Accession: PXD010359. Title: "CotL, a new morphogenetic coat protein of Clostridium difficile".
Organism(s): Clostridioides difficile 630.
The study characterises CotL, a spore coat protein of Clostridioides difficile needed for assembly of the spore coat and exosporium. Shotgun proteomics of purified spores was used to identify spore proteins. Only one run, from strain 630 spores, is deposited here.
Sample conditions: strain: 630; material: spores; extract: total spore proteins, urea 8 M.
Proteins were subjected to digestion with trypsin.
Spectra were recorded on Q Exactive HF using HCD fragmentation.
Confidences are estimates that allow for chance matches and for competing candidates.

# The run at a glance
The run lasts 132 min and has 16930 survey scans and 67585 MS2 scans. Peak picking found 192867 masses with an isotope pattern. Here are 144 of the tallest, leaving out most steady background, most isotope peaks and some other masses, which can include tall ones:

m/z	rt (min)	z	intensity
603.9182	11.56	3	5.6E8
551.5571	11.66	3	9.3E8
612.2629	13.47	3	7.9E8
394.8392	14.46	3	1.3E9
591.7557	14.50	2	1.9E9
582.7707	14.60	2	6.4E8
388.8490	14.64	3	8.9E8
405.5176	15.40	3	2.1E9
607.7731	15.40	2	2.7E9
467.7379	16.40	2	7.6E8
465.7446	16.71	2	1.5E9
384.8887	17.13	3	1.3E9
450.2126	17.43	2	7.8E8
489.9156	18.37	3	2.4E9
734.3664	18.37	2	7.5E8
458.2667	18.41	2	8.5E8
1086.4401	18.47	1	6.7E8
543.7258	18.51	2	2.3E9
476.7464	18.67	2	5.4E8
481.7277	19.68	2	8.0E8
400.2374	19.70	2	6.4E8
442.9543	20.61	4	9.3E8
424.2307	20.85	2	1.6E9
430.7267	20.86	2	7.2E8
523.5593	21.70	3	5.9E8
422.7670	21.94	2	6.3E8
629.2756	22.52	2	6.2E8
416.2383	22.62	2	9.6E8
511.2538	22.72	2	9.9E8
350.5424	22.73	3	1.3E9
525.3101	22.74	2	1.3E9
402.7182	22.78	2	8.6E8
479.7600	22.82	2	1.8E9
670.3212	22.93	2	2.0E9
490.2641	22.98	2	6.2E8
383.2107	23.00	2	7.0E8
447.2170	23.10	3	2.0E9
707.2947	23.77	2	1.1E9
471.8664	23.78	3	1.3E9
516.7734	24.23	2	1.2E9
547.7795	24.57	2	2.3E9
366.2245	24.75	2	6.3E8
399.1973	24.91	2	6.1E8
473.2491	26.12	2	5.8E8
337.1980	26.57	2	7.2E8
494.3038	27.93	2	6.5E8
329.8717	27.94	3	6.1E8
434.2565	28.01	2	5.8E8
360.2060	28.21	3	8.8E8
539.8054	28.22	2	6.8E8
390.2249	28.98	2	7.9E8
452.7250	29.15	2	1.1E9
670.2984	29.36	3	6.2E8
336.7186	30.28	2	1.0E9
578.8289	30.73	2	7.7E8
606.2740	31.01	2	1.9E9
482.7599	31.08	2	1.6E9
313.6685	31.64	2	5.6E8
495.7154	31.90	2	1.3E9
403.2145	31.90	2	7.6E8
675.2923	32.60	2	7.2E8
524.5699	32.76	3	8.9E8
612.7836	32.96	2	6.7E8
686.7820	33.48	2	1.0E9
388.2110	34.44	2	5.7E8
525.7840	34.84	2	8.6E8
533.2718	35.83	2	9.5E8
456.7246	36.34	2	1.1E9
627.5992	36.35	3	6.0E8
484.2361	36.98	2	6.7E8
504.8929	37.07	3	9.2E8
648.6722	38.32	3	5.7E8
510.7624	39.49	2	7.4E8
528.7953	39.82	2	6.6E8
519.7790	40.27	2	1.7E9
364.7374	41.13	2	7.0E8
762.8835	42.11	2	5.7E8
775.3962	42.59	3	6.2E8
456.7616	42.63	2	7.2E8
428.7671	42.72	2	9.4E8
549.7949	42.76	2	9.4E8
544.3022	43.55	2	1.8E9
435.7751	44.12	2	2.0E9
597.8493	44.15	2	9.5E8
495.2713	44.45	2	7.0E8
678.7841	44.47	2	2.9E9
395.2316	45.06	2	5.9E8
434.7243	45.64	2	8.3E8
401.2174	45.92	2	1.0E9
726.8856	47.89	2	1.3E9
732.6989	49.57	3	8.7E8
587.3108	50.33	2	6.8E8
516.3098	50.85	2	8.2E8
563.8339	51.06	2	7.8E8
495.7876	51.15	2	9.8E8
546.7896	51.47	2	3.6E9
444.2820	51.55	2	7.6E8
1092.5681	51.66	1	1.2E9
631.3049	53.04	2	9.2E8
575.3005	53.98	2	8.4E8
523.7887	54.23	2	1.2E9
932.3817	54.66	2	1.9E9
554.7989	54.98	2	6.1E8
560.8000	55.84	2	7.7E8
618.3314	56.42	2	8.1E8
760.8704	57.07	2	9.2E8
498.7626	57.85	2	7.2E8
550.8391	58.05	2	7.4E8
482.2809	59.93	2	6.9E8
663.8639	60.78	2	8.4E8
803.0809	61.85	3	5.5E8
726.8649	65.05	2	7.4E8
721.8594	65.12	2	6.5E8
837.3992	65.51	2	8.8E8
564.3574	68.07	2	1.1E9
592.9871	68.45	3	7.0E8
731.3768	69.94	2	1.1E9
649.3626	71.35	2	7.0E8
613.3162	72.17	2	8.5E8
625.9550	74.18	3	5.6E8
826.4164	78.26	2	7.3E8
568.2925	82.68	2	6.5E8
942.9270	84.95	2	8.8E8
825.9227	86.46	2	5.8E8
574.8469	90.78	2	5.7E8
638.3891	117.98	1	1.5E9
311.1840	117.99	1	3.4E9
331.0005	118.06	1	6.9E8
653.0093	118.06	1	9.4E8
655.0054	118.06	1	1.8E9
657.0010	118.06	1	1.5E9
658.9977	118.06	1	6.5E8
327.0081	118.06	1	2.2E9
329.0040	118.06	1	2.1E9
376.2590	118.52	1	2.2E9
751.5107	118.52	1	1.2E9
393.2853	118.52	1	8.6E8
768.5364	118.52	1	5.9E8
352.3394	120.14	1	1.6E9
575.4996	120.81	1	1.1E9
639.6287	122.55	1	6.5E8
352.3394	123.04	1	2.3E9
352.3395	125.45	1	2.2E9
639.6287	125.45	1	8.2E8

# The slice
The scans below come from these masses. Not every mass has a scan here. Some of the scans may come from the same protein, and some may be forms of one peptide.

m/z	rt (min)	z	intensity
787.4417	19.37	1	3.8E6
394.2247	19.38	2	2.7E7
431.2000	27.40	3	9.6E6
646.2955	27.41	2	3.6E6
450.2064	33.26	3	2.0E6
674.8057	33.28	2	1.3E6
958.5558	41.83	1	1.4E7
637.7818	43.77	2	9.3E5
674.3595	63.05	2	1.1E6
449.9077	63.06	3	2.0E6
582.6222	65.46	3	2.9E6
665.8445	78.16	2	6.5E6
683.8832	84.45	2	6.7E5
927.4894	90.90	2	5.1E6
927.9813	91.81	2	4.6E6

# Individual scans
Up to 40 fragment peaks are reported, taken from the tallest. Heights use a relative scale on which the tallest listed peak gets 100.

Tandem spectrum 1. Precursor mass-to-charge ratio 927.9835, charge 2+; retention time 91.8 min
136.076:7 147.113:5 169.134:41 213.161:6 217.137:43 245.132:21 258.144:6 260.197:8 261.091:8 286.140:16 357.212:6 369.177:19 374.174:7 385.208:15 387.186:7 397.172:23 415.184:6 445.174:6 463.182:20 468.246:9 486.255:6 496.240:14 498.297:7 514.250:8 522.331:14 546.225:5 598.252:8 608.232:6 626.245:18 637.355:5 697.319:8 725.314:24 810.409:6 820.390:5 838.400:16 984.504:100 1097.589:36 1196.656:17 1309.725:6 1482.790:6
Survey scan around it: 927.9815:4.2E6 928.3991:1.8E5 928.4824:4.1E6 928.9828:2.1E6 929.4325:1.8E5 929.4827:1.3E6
Proposed peptide: LMEN(deam)GLVIPSYDYVLK (95%)
Protein: Glycine--tRNA ligase alpha subunit (glyQ, Q182B9)
Fragment assignments:
136.076 7 imm. Y
147.113 5 y1
169.134 41 unassigned
213.161 6 internal LV
217.137 43 a2
245.132 21 b2
258.144 6 unassigned
260.197 8 y2
261.091 8 internal ME
286.140 16 internal N(deam)GL
357.212 6 unassigned
369.177 19 unassigned
374.174 7 b3
385.208 15 internal N(deam)GLV
387.186 7 unassigned
397.172 23 unassigned
415.184 6 internal EN(deam)GL
445.174 6 unassigned
463.182 20 internal PSYD
468.246 9 unassigned
486.255 6 unassigned
496.240 14 unassigned
498.297 7 unassigned
514.250 8 unassigned
522.331 14 y4
546.225 5 b5
598.252 8 unassigned
608.232 6 unassigned
626.245 18 internal PSYDY
637.355 5 y5
697.319 8 unassigned
725.314 24 internal PSYDYV
810.409 6 unassigned
820.390 5 unassigned
838.400 16 unassigned
984.504 100 y8
1097.589 36 y9
1196.656 17 y10
1309.725 6 unassigned
1482.790 6 unassigned

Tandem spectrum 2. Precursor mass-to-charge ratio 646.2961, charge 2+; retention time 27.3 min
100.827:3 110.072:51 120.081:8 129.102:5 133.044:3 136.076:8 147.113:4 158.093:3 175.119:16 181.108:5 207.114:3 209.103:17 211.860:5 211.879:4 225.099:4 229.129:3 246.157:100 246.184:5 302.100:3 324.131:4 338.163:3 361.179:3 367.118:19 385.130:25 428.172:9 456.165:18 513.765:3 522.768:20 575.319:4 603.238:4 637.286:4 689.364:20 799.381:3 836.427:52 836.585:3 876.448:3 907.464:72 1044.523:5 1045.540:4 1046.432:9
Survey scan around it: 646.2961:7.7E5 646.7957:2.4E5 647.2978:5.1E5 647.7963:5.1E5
Proposed peptide: C(cam)SHAFNTLDAR (99%)
Protein: Glycine--tRNA ligase alpha subunit (glyQ, Q182B9)
Fragment assignments:
100.827 3 unassigned
110.072 51 imm. H
120.081 8 imm. F
129.102 5 unassigned
133.044 3 a1
136.076 8 unassigned
147.113 4 unassigned
158.093 3 y1-NH3
175.119 16 y1
181.108 5 internal HA-CO
207.114 3 unassigned
209.103 17 internal HA
211.860 5 unassigned
211.879 4 unassigned
225.099 4 internal SH
229.129 3 y2-NH3
246.157 100 y2
246.184 5 unassigned
302.100 3 unassigned
324.131 4 unassigned
338.163 3 unassigned
361.179 3 y3
367.118 19 b3-H2O
385.130 25 b3
428.172 9 a4
456.165 18 b4
513.765 3 y9-H2O²⁺
522.768 20 y9²⁺
575.319 4 y5
603.238 4 b5
637.286 4 precursor-H2O²⁺
689.364 20 y6
799.381 3 unassigned
836.427 52 y7
836.585 3 unassigned
876.448 3 unassigned
907.464 72 y8
1044.523 5 y9
1045.540 4 unassigned
1046.432 9 b9

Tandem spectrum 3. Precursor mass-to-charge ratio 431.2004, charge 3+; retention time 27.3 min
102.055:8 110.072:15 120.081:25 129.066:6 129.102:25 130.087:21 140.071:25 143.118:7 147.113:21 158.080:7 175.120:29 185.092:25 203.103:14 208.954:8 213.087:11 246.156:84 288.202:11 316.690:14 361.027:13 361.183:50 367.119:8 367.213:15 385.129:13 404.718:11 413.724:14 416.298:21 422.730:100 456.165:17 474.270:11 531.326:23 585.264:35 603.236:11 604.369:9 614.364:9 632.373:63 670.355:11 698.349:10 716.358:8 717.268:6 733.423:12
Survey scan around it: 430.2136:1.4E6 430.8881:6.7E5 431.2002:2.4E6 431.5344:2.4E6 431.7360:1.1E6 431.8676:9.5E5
Same neutral mass as scan 2, in a different charge state and at about the same time. Shared peaks include that scan's b3, b4, b5, y1, y2 and y3.
Proposed peptide: C(cam)SHAFNTLDAR (99%)
Protein: Glycine--tRNA ligase alpha subunit (glyQ, Q182B9)
Fragment assignments:
102.055 8 unassigned
110.072 15 imm. H
120.081 25 imm. F
129.066 6 unassigned
129.102 25 unassigned
130.087 21 unassigned
140.071 25 unassigned
143.118 7 unassigned
147.113 21 unassigned
158.080 7 unassigned
175.120 29 y1
185.092 25 unassigned
203.103 14 unassigned
208.954 8 unassigned
213.087 11 unassigned
246.156 84 y2
288.202 11 unassigned
316.690 14 unassigned
361.027 13 unassigned
361.183 50 y3
367.119 8 b3-H2O
367.213 15 unassigned
385.129 13 b3
404.718 11 unassigned
413.724 14 unassigned
416.298 21 unassigned
422.730 100 unassigned
456.165 17 b4
474.270 11 y4
531.326 23 unassigned
585.264 35 unassigned
603.236 11 b5
604.369 9 unassigned
614.364 9 unassigned
632.373 63 unassigned
670.355 11 unassigned
698.349 10 unassigned
716.358 8 unassigned
717.268 6 unassigned
733.423 12 unassigned

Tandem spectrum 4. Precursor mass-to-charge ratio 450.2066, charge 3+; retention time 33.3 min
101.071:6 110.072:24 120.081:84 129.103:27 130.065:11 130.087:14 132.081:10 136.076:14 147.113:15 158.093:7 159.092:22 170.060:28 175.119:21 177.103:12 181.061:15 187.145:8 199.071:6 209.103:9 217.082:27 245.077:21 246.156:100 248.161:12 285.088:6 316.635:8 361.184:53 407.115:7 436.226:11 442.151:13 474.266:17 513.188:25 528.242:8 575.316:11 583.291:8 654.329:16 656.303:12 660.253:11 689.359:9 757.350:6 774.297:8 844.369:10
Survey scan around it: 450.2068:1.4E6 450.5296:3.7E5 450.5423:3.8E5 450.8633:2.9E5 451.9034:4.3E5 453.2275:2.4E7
Proposed peptide: (cam)-C(cam)SHAFNTLDAR (35%); else C(cam)SH(cam)AFNTLDAR (35%)
Protein: Glycine--tRNA ligase alpha subunit (glyQ, Q182B9), if the peptide is right
Fragment assignments for the first candidate:
101.071 6 unassigned
110.072 24 imm. H
120.081 84 imm. F
129.103 27 unassigned
130.065 11 unassigned
130.087 14 unassigned
132.081 10 unassigned
136.076 14 unassigned
147.113 15 unassigned
158.093 7 y1-NH3
159.092 22 unassigned
170.060 28 unassigned
175.119 21 y1
177.103 12 unassigned
181.061 15 unassigned
187.145 8 unassigned
199.071 6 unassigned
209.103 9 internal HA
217.082 27 unassigned
245.077 21 unassigned
246.156 100 y2
248.161 12 unassigned
285.088 6 unassigned
316.635 8 unassigned
361.184 53 y3
407.115 7 unassigned
436.226 11 unassigned
442.151 13 b3
474.266 17 y4
513.188 25 b4
528.242 8 unassigned
575.316 11 y5
583.291 8 unassigned
654.329 16 unassigned
656.303 12 unassigned
660.253 11 b5
689.359 9 y6
757.350 6 unassigned
774.297 8 b6
844.369 10 unassigned

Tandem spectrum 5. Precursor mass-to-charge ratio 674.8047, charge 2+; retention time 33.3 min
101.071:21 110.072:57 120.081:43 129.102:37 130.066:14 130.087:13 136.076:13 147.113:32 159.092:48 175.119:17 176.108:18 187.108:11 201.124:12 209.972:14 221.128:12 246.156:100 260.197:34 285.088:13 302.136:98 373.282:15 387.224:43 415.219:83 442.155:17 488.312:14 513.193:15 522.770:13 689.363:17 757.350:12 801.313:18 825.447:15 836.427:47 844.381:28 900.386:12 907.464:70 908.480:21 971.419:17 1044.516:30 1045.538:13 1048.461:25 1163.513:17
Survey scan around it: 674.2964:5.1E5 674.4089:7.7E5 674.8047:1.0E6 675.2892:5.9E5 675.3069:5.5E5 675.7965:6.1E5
Proposed peptide: (cam)-C(cam)SHAFNTLDAR (50%); else C(cam)SH(cam)AFNTLDAR (5%)
Protein: Glycine--tRNA ligase alpha subunit (glyQ, Q182B9), if the peptide is right
Fragment assignments for the first candidate:
101.071 21 unassigned
110.072 57 imm. H
120.081 43 imm. F
129.102 37 unassigned
130.066 14 unassigned
130.087 13 unassigned
136.076 13 unassigned
147.113 32 unassigned
159.092 48 unassigned
175.119 17 y1
176.108 18 unassigned
187.108 11 unassigned
201.124 12 unassigned
209.972 14 unassigned
221.128 12 unassigned
246.156 100 y2
260.197 34 unassigned
285.088 13 unassigned
302.136 98 unassigned
373.282 15 unassigned
387.224 43 unassigned
415.219 83 unassigned
442.155 17 b3
488.312 14 unassigned
513.193 15 b4
522.770 13 y9²⁺
689.363 17 y6
757.350 12 unassigned
801.313 18 unassigned
825.447 15 unassigned
836.427 47 y7
844.381 28 unassigned
900.386 12 unassigned
907.464 70 y8
908.480 21 unassigned
971.419 17 b8-NH3
1044.516 30 y9
1045.538 13 unassigned
1048.461 25 unassigned
1163.513 17 unassigned

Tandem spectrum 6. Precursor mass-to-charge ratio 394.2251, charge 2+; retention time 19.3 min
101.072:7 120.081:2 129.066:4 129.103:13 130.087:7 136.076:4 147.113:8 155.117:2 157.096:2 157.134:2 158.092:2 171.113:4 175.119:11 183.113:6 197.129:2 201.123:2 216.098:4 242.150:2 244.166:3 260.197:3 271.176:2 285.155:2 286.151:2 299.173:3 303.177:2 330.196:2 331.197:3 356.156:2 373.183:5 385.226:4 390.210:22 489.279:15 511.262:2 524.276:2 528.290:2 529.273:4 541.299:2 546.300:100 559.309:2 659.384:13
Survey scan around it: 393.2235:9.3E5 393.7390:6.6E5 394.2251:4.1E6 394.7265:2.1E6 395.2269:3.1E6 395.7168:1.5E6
Proposed peptide: GAIGVSQR (99%)
Protein: Glycine--tRNA ligase alpha subunit (glyQ, Q182B9)
Fragment assignments:
101.072 7 a2
120.081 2 unassigned
129.066 4 b2
129.103 13 internal GV-CO
130.087 7 unassigned
136.076 4 unassigned
147.113 8 unassigned
155.117 2 unassigned
157.096 2 internal GV
157.134 2 unassigned
158.092 2 y1-NH3
171.113 4 internal IG
175.119 11 y1
183.113 6 unassigned
197.129 2 unassigned
201.123 2 unassigned
216.098 4 internal SQ
242.150 2 b3
244.166 3 unassigned
260.197 3 unassigned
271.176 2 a4
285.155 2 unassigned
286.151 2 y2-NH3
299.173 3 b4
303.177 2 y2
330.196 2 y6²⁺
331.197 3 unassigned
356.156 2 unassigned
373.183 5 y3-NH3
385.226 4 unassigned
390.210 22 y3
489.279 15 y4
511.262 2 unassigned
524.276 2 unassigned
528.290 2 y5-H2O
529.273 4 y5-NH3
541.299 2 unassigned
546.300 100 y5
559.309 2 unassigned
659.384 13 y6

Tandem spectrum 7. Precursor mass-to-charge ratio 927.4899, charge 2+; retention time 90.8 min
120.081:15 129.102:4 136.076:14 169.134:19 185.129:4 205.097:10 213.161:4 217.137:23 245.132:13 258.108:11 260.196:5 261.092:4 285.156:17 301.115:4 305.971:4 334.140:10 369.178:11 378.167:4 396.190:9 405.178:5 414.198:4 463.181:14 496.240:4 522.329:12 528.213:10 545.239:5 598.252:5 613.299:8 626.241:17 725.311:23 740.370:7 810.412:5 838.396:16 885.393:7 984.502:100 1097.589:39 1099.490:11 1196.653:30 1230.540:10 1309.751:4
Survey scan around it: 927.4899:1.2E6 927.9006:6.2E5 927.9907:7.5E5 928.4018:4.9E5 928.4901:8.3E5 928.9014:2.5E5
Against scan 1, the neutral mass is about 0.99 Da lighter. The peaks in common include that scan's b2, y2, y4, y8, y9 and y10. Shifted by that mass: that scan's b5 to 545.239.
Proposed peptide: LMENGLVIPSYDYVLK (90%)
Protein: Glycine--tRNA ligase alpha subunit (glyQ, Q182B9)
Fragment assignments:
120.081 15 unassigned
129.102 4 y1-H2O
136.076 14 imm. Y
169.134 19 unassigned
185.129 4 unassigned
205.097 10 unassigned
213.161 4 internal LV
217.137 23 a2
245.132 13 b2
258.108 11 unassigned
260.196 5 y2
261.092 4 internal ME
285.156 17 internal NGL
301.115 4 internal ENG
305.971 4 unassigned
334.140 10 unassigned
369.178 11 unassigned
378.167 4 internal DYV
396.190 9 unassigned
405.178 5 unassigned
414.198 4 internal ENGL
463.181 14 internal PSYD
496.240 4 unassigned
522.329 12 y4
528.213 10 b5-NH3
545.239 5 b5
598.252 5 unassigned
613.299 8 unassigned
626.241 17 unassigned
725.311 23 internal PSYDYV
740.370 7 b7-NH3
810.412 5 unassigned
838.396 16 unassigned
885.393 7 unassigned
984.502 100 y8
1097.589 39 y9
1099.490 11 unassigned
1196.653 30 y10
1230.540 10 unassigned
1309.751 4 y11

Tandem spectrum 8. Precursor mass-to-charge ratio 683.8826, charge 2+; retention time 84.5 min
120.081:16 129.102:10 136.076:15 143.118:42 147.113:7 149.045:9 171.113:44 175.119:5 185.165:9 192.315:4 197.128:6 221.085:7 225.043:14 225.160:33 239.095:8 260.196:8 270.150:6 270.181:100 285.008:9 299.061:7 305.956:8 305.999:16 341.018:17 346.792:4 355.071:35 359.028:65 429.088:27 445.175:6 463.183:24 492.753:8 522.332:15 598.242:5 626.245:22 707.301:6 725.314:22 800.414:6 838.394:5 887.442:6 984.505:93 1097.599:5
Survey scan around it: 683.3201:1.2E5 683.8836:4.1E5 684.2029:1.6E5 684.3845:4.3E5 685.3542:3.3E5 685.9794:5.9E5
Compared with scan 7, this peptide measures about 487.21 Da lighter. Recurring here: scan 7's y2, y4, y8 and y9.
Proposed peptide: GLVIPSYDYVLK (99%)
Protein: Glycine--tRNA ligase alpha subunit (glyQ, Q182B9)
Fragment assignments:
120.081 16 unassigned
129.102 10 y1-H2O
136.076 15 imm. Y
143.118 42 a2
147.113 7 y1
149.045 9 unassigned
171.113 44 b2
175.119 5 unassigned
185.165 9 unassigned
192.315 4 unassigned
197.128 6 unassigned
221.085 7 unassigned
225.043 14 unassigned
225.160 33 unassigned
239.095 8 unassigned
260.196 8 y2
270.150 6 unassigned
270.181 100 b3
285.008 9 unassigned
299.061 7 unassigned
305.956 8 unassigned
305.999 16 unassigned
341.018 17 unassigned
346.792 4 unassigned
355.071 35 unassigned
359.028 65 unassigned
429.088 27 unassigned
445.175 6 unassigned
463.183 24 internal PSYD
492.753 8 y8²⁺
522.332 15 y4
598.242 5 unassigned
626.245 22 internal PSYDY
707.301 6 unassigned
725.314 22 internal PSYDYV
800.414 6 y6
838.394 5 unassigned
887.442 6 y7
984.505 93 y8
1097.599 5 y9

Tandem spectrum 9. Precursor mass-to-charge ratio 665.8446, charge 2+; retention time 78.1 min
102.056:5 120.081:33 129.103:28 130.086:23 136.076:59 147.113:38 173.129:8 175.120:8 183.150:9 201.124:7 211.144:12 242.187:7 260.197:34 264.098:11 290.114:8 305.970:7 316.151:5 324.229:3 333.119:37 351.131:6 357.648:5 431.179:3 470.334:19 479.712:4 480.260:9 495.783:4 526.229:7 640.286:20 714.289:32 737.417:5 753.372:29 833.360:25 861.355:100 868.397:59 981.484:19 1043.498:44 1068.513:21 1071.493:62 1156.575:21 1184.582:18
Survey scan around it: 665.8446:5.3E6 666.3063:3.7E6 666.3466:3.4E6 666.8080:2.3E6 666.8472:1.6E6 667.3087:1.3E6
Proposed peptide: (pyro)-QREEMGFPLLK (99%)
Protein: Glycine--tRNA ligase alpha subunit (glyQ, Q182B9)
Fragment assignments:
102.056 5 imm. E
120.081 33 imm. F
129.103 28 y1-H2O
130.086 23 y1-NH3
136.076 59 unassigned
147.113 38 y1
173.129 8 unassigned
175.120 8 unassigned
183.150 9 internal PL-CO
201.124 7 unassigned
211.144 12 internal PL
242.187 7 y2-H2O
260.197 34 y2
264.098 11 unassigned
290.114 8 unassigned
305.970 7 unassigned
316.151 5 unassigned
324.229 3 internal PLL
333.119 37 unassigned
351.131 6 unassigned
357.648 5 b6²⁺
431.179 3 b7²⁺
470.334 19 y4
479.712 4 b8²⁺
480.260 9 unassigned
495.783 4 unassigned
526.229 7 b4
640.286 20 unassigned
714.289 32 b6
737.417 5 unassigned
753.372 29 unassigned
833.360 25 a7
861.355 100 b7
868.397 59 unassigned
981.484 19 unassigned
1043.498 44 a9
1068.513 21 unassigned
1071.493 62 b9
1156.575 21 unassigned
1184.582 18 b10

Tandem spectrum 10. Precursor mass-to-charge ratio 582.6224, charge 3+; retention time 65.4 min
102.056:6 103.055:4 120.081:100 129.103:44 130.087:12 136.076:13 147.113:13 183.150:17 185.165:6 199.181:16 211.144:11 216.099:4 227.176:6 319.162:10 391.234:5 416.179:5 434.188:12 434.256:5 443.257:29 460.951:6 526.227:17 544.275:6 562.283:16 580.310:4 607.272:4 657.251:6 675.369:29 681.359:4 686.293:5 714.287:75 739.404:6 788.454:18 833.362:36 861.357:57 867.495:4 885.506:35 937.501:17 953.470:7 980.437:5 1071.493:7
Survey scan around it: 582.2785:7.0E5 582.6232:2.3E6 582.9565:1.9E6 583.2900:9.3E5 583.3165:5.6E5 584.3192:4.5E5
Compared with scan 9, the neutral mass is about 415.17 Da heavier. The peaks in common include that scan's b4, b6, b7, b9 and y1. Moved by the same mass: scan 9's y2 to 675.369 (y6 here), y4 to 885.506 (y8 here).
Proposed peptide: (pyro)-QREEMGFPLLKDGDK (99%)
Protein: Glycine--tRNA ligase alpha subunit (glyQ, Q182B9)
Fragment assignments:
102.056 6 imm. E
103.055 4 unassigned
120.081 100 imm. F
129.103 44 y1-H2O
130.087 12 y1-NH3
136.076 13 unassigned
147.113 13 y1
183.150 17 internal PL-CO
185.165 6 unassigned
199.181 16 internal LL-CO
211.144 11 internal PL
216.099 4 unassigned
227.176 6 internal LL
319.162 10 y3
391.234 5 unassigned
416.179 5 y4-H2O
434.188 12 y4
434.256 5 unassigned
443.257 29 y8²⁺
460.951 6 unassigned
526.227 17 b4
544.275 6 y5-H2O
562.283 16 y5
580.310 4 unassigned
607.272 4 unassigned
657.251 6 unassigned
675.369 29 y6
681.359 4 unassigned
686.293 5 a6
714.287 75 b6
739.404 6 unassigned
788.454 18 y7
833.362 36 a7
861.357 57 b7
867.495 4 y8-H2O
885.506 35 y8
937.501 17 unassigned
953.470 7 unassigned
980.437 5 unassigned
1071.493 7 b9

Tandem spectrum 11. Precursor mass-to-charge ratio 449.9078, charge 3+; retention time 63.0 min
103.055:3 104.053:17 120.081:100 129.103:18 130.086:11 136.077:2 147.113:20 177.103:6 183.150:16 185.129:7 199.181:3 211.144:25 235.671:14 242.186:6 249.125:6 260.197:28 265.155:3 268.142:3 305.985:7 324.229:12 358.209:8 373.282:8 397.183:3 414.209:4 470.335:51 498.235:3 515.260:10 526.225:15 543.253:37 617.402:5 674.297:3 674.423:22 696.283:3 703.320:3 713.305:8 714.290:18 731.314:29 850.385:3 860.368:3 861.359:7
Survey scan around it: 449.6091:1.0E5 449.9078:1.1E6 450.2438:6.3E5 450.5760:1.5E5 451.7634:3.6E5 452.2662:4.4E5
Against scan 9, this peptide measures about 17.03 Da heavier. The peaks in common include that scan's y1, y2 and y4. Moved by the same mass: that scan's b4 to 543.253, b6 to 731.314.
Proposed peptide: QREEMGFPLLK (99%)
Protein: Glycine--tRNA ligase alpha subunit (glyQ, Q182B9)
Fragment assignments:
103.055 3 unassigned
104.053 17 imm. M
120.081 100 imm. F
129.103 18 y1-H2O
130.086 11 y1-NH3
136.077 2 unassigned
147.113 20 y1
177.103 6 unassigned
183.150 16 internal PL-CO
185.129 7 unassigned
199.181 3 unassigned
211.144 25 internal PL
235.671 14 y4²⁺
242.186 6 y2-H2O
249.125 6 unassigned
260.197 28 y2
265.155 3 unassigned
268.142 3 b2-NH3
305.985 7 unassigned
324.229 12 internal PLL
358.209 8 unassigned
373.282 8 y3
397.183 3 b3-NH3
414.209 4 b3
470.335 51 y4
498.235 3 unassigned
515.260 10 a4
526.225 15 b4-NH3
543.253 37 b4
617.402 5 y5
674.297 3 b5
674.423 22 y6
696.283 3 unassigned
703.320 3 a6
713.305 8 b6-H2O
714.290 18 b6-NH3
731.314 29 b6
850.385 3 unassigned
860.368 3 b7-H2O
861.359 7 b7-NH3

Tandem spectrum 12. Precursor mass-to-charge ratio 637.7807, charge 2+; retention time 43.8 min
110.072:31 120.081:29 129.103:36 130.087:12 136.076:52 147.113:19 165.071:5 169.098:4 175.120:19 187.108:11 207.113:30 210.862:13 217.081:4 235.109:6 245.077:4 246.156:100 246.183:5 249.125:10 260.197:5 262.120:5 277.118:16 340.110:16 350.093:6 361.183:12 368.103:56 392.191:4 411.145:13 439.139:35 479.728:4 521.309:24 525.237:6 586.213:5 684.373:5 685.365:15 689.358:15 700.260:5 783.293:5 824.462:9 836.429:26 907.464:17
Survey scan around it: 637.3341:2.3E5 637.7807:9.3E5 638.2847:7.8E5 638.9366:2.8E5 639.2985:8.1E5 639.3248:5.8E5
Against scan 2, the neutral mass is about 17.03 Da lighter. The peaks in common include scan 2's y1, y2, y3, y6, y7 and y8. Shifted by that mass: scan 2's b3 to 368.103, b4 to 439.139, b5 to 586.213.
Proposed peptide: C(pyrocam)SHAFNTLDAR (70%)
Protein: Glycine--tRNA ligase alpha subunit (glyQ, Q182B9), if the peptide is right
Fragment assignments:
110.072 31 imm. H
120.081 29 imm. F
129.103 36 unassigned
130.087 12 unassigned
136.076 52 unassigned
147.113 19 unassigned
165.071 5 unassigned
169.098 4 unassigned
175.120 19 y1
187.108 11 unassigned
207.113 30 unassigned
210.862 13 unassigned
217.081 4 unassigned
235.109 6 unassigned
245.077 4 unassigned
246.156 100 y2
246.183 5 unassigned
249.125 10 unassigned
260.197 5 unassigned
262.120 5 internal FN
277.118 16 unassigned
340.110 16 a3
350.093 6 b3-H2O
361.183 12 y3
368.103 56 b3
392.191 4 unassigned
411.145 13 a4
439.139 35 b4
479.728 4 unassigned
521.309 24 unassigned
525.237 6 unassigned
586.213 5 b5
684.373 5 unassigned
685.365 15 unassigned
689.358 15 y6
700.260 5 unassigned
783.293 5 b7-H2O
824.462 9 unassigned
836.429 26 y7
907.464 17 y8

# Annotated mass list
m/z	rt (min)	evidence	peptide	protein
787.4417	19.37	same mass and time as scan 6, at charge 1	GAIGVSQR	glyQ
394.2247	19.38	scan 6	GAIGVSQR	glyQ
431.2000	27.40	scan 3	C(cam)SHAFNTLDAR	glyQ
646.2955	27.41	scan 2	C(cam)SHAFNTLDAR	glyQ
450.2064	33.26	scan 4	(cam)-C(cam)SHAFNTLDAR (only a guess)	glyQ, if the peptide is right
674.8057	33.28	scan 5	(cam)-C(cam)SHAFNTLDAR (only a guess)	glyQ, if the peptide is right
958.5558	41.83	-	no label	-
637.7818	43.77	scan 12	C(pyrocam)SHAFNTLDAR (uncertain)	glyQ, if the peptide is right
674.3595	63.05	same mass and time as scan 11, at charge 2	QREEMGFPLLK	glyQ
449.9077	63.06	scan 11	QREEMGFPLLK	glyQ
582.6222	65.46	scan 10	(pyro)-QREEMGFPLLKDGDK	glyQ
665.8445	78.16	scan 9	(pyro)-QREEMGFPLLK	glyQ
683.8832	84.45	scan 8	GLVIPSYDYVLK	glyQ
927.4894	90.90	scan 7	LMENGLVIPSYDYVLK	glyQ
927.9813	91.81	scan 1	LMEN(deam)GLVIPSYDYVLK	glyQ

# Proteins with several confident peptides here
- Scans 1, 2, 3, 6, 7, 8, 9, 10 and 11: 6 peptides of Glycine--tRNA ligase alpha subunit (glyQ, Q182B9). These scans cover residues 223-257 and 278-292 of its 292 residues. Scans 4, 5 and 12 may belong here too.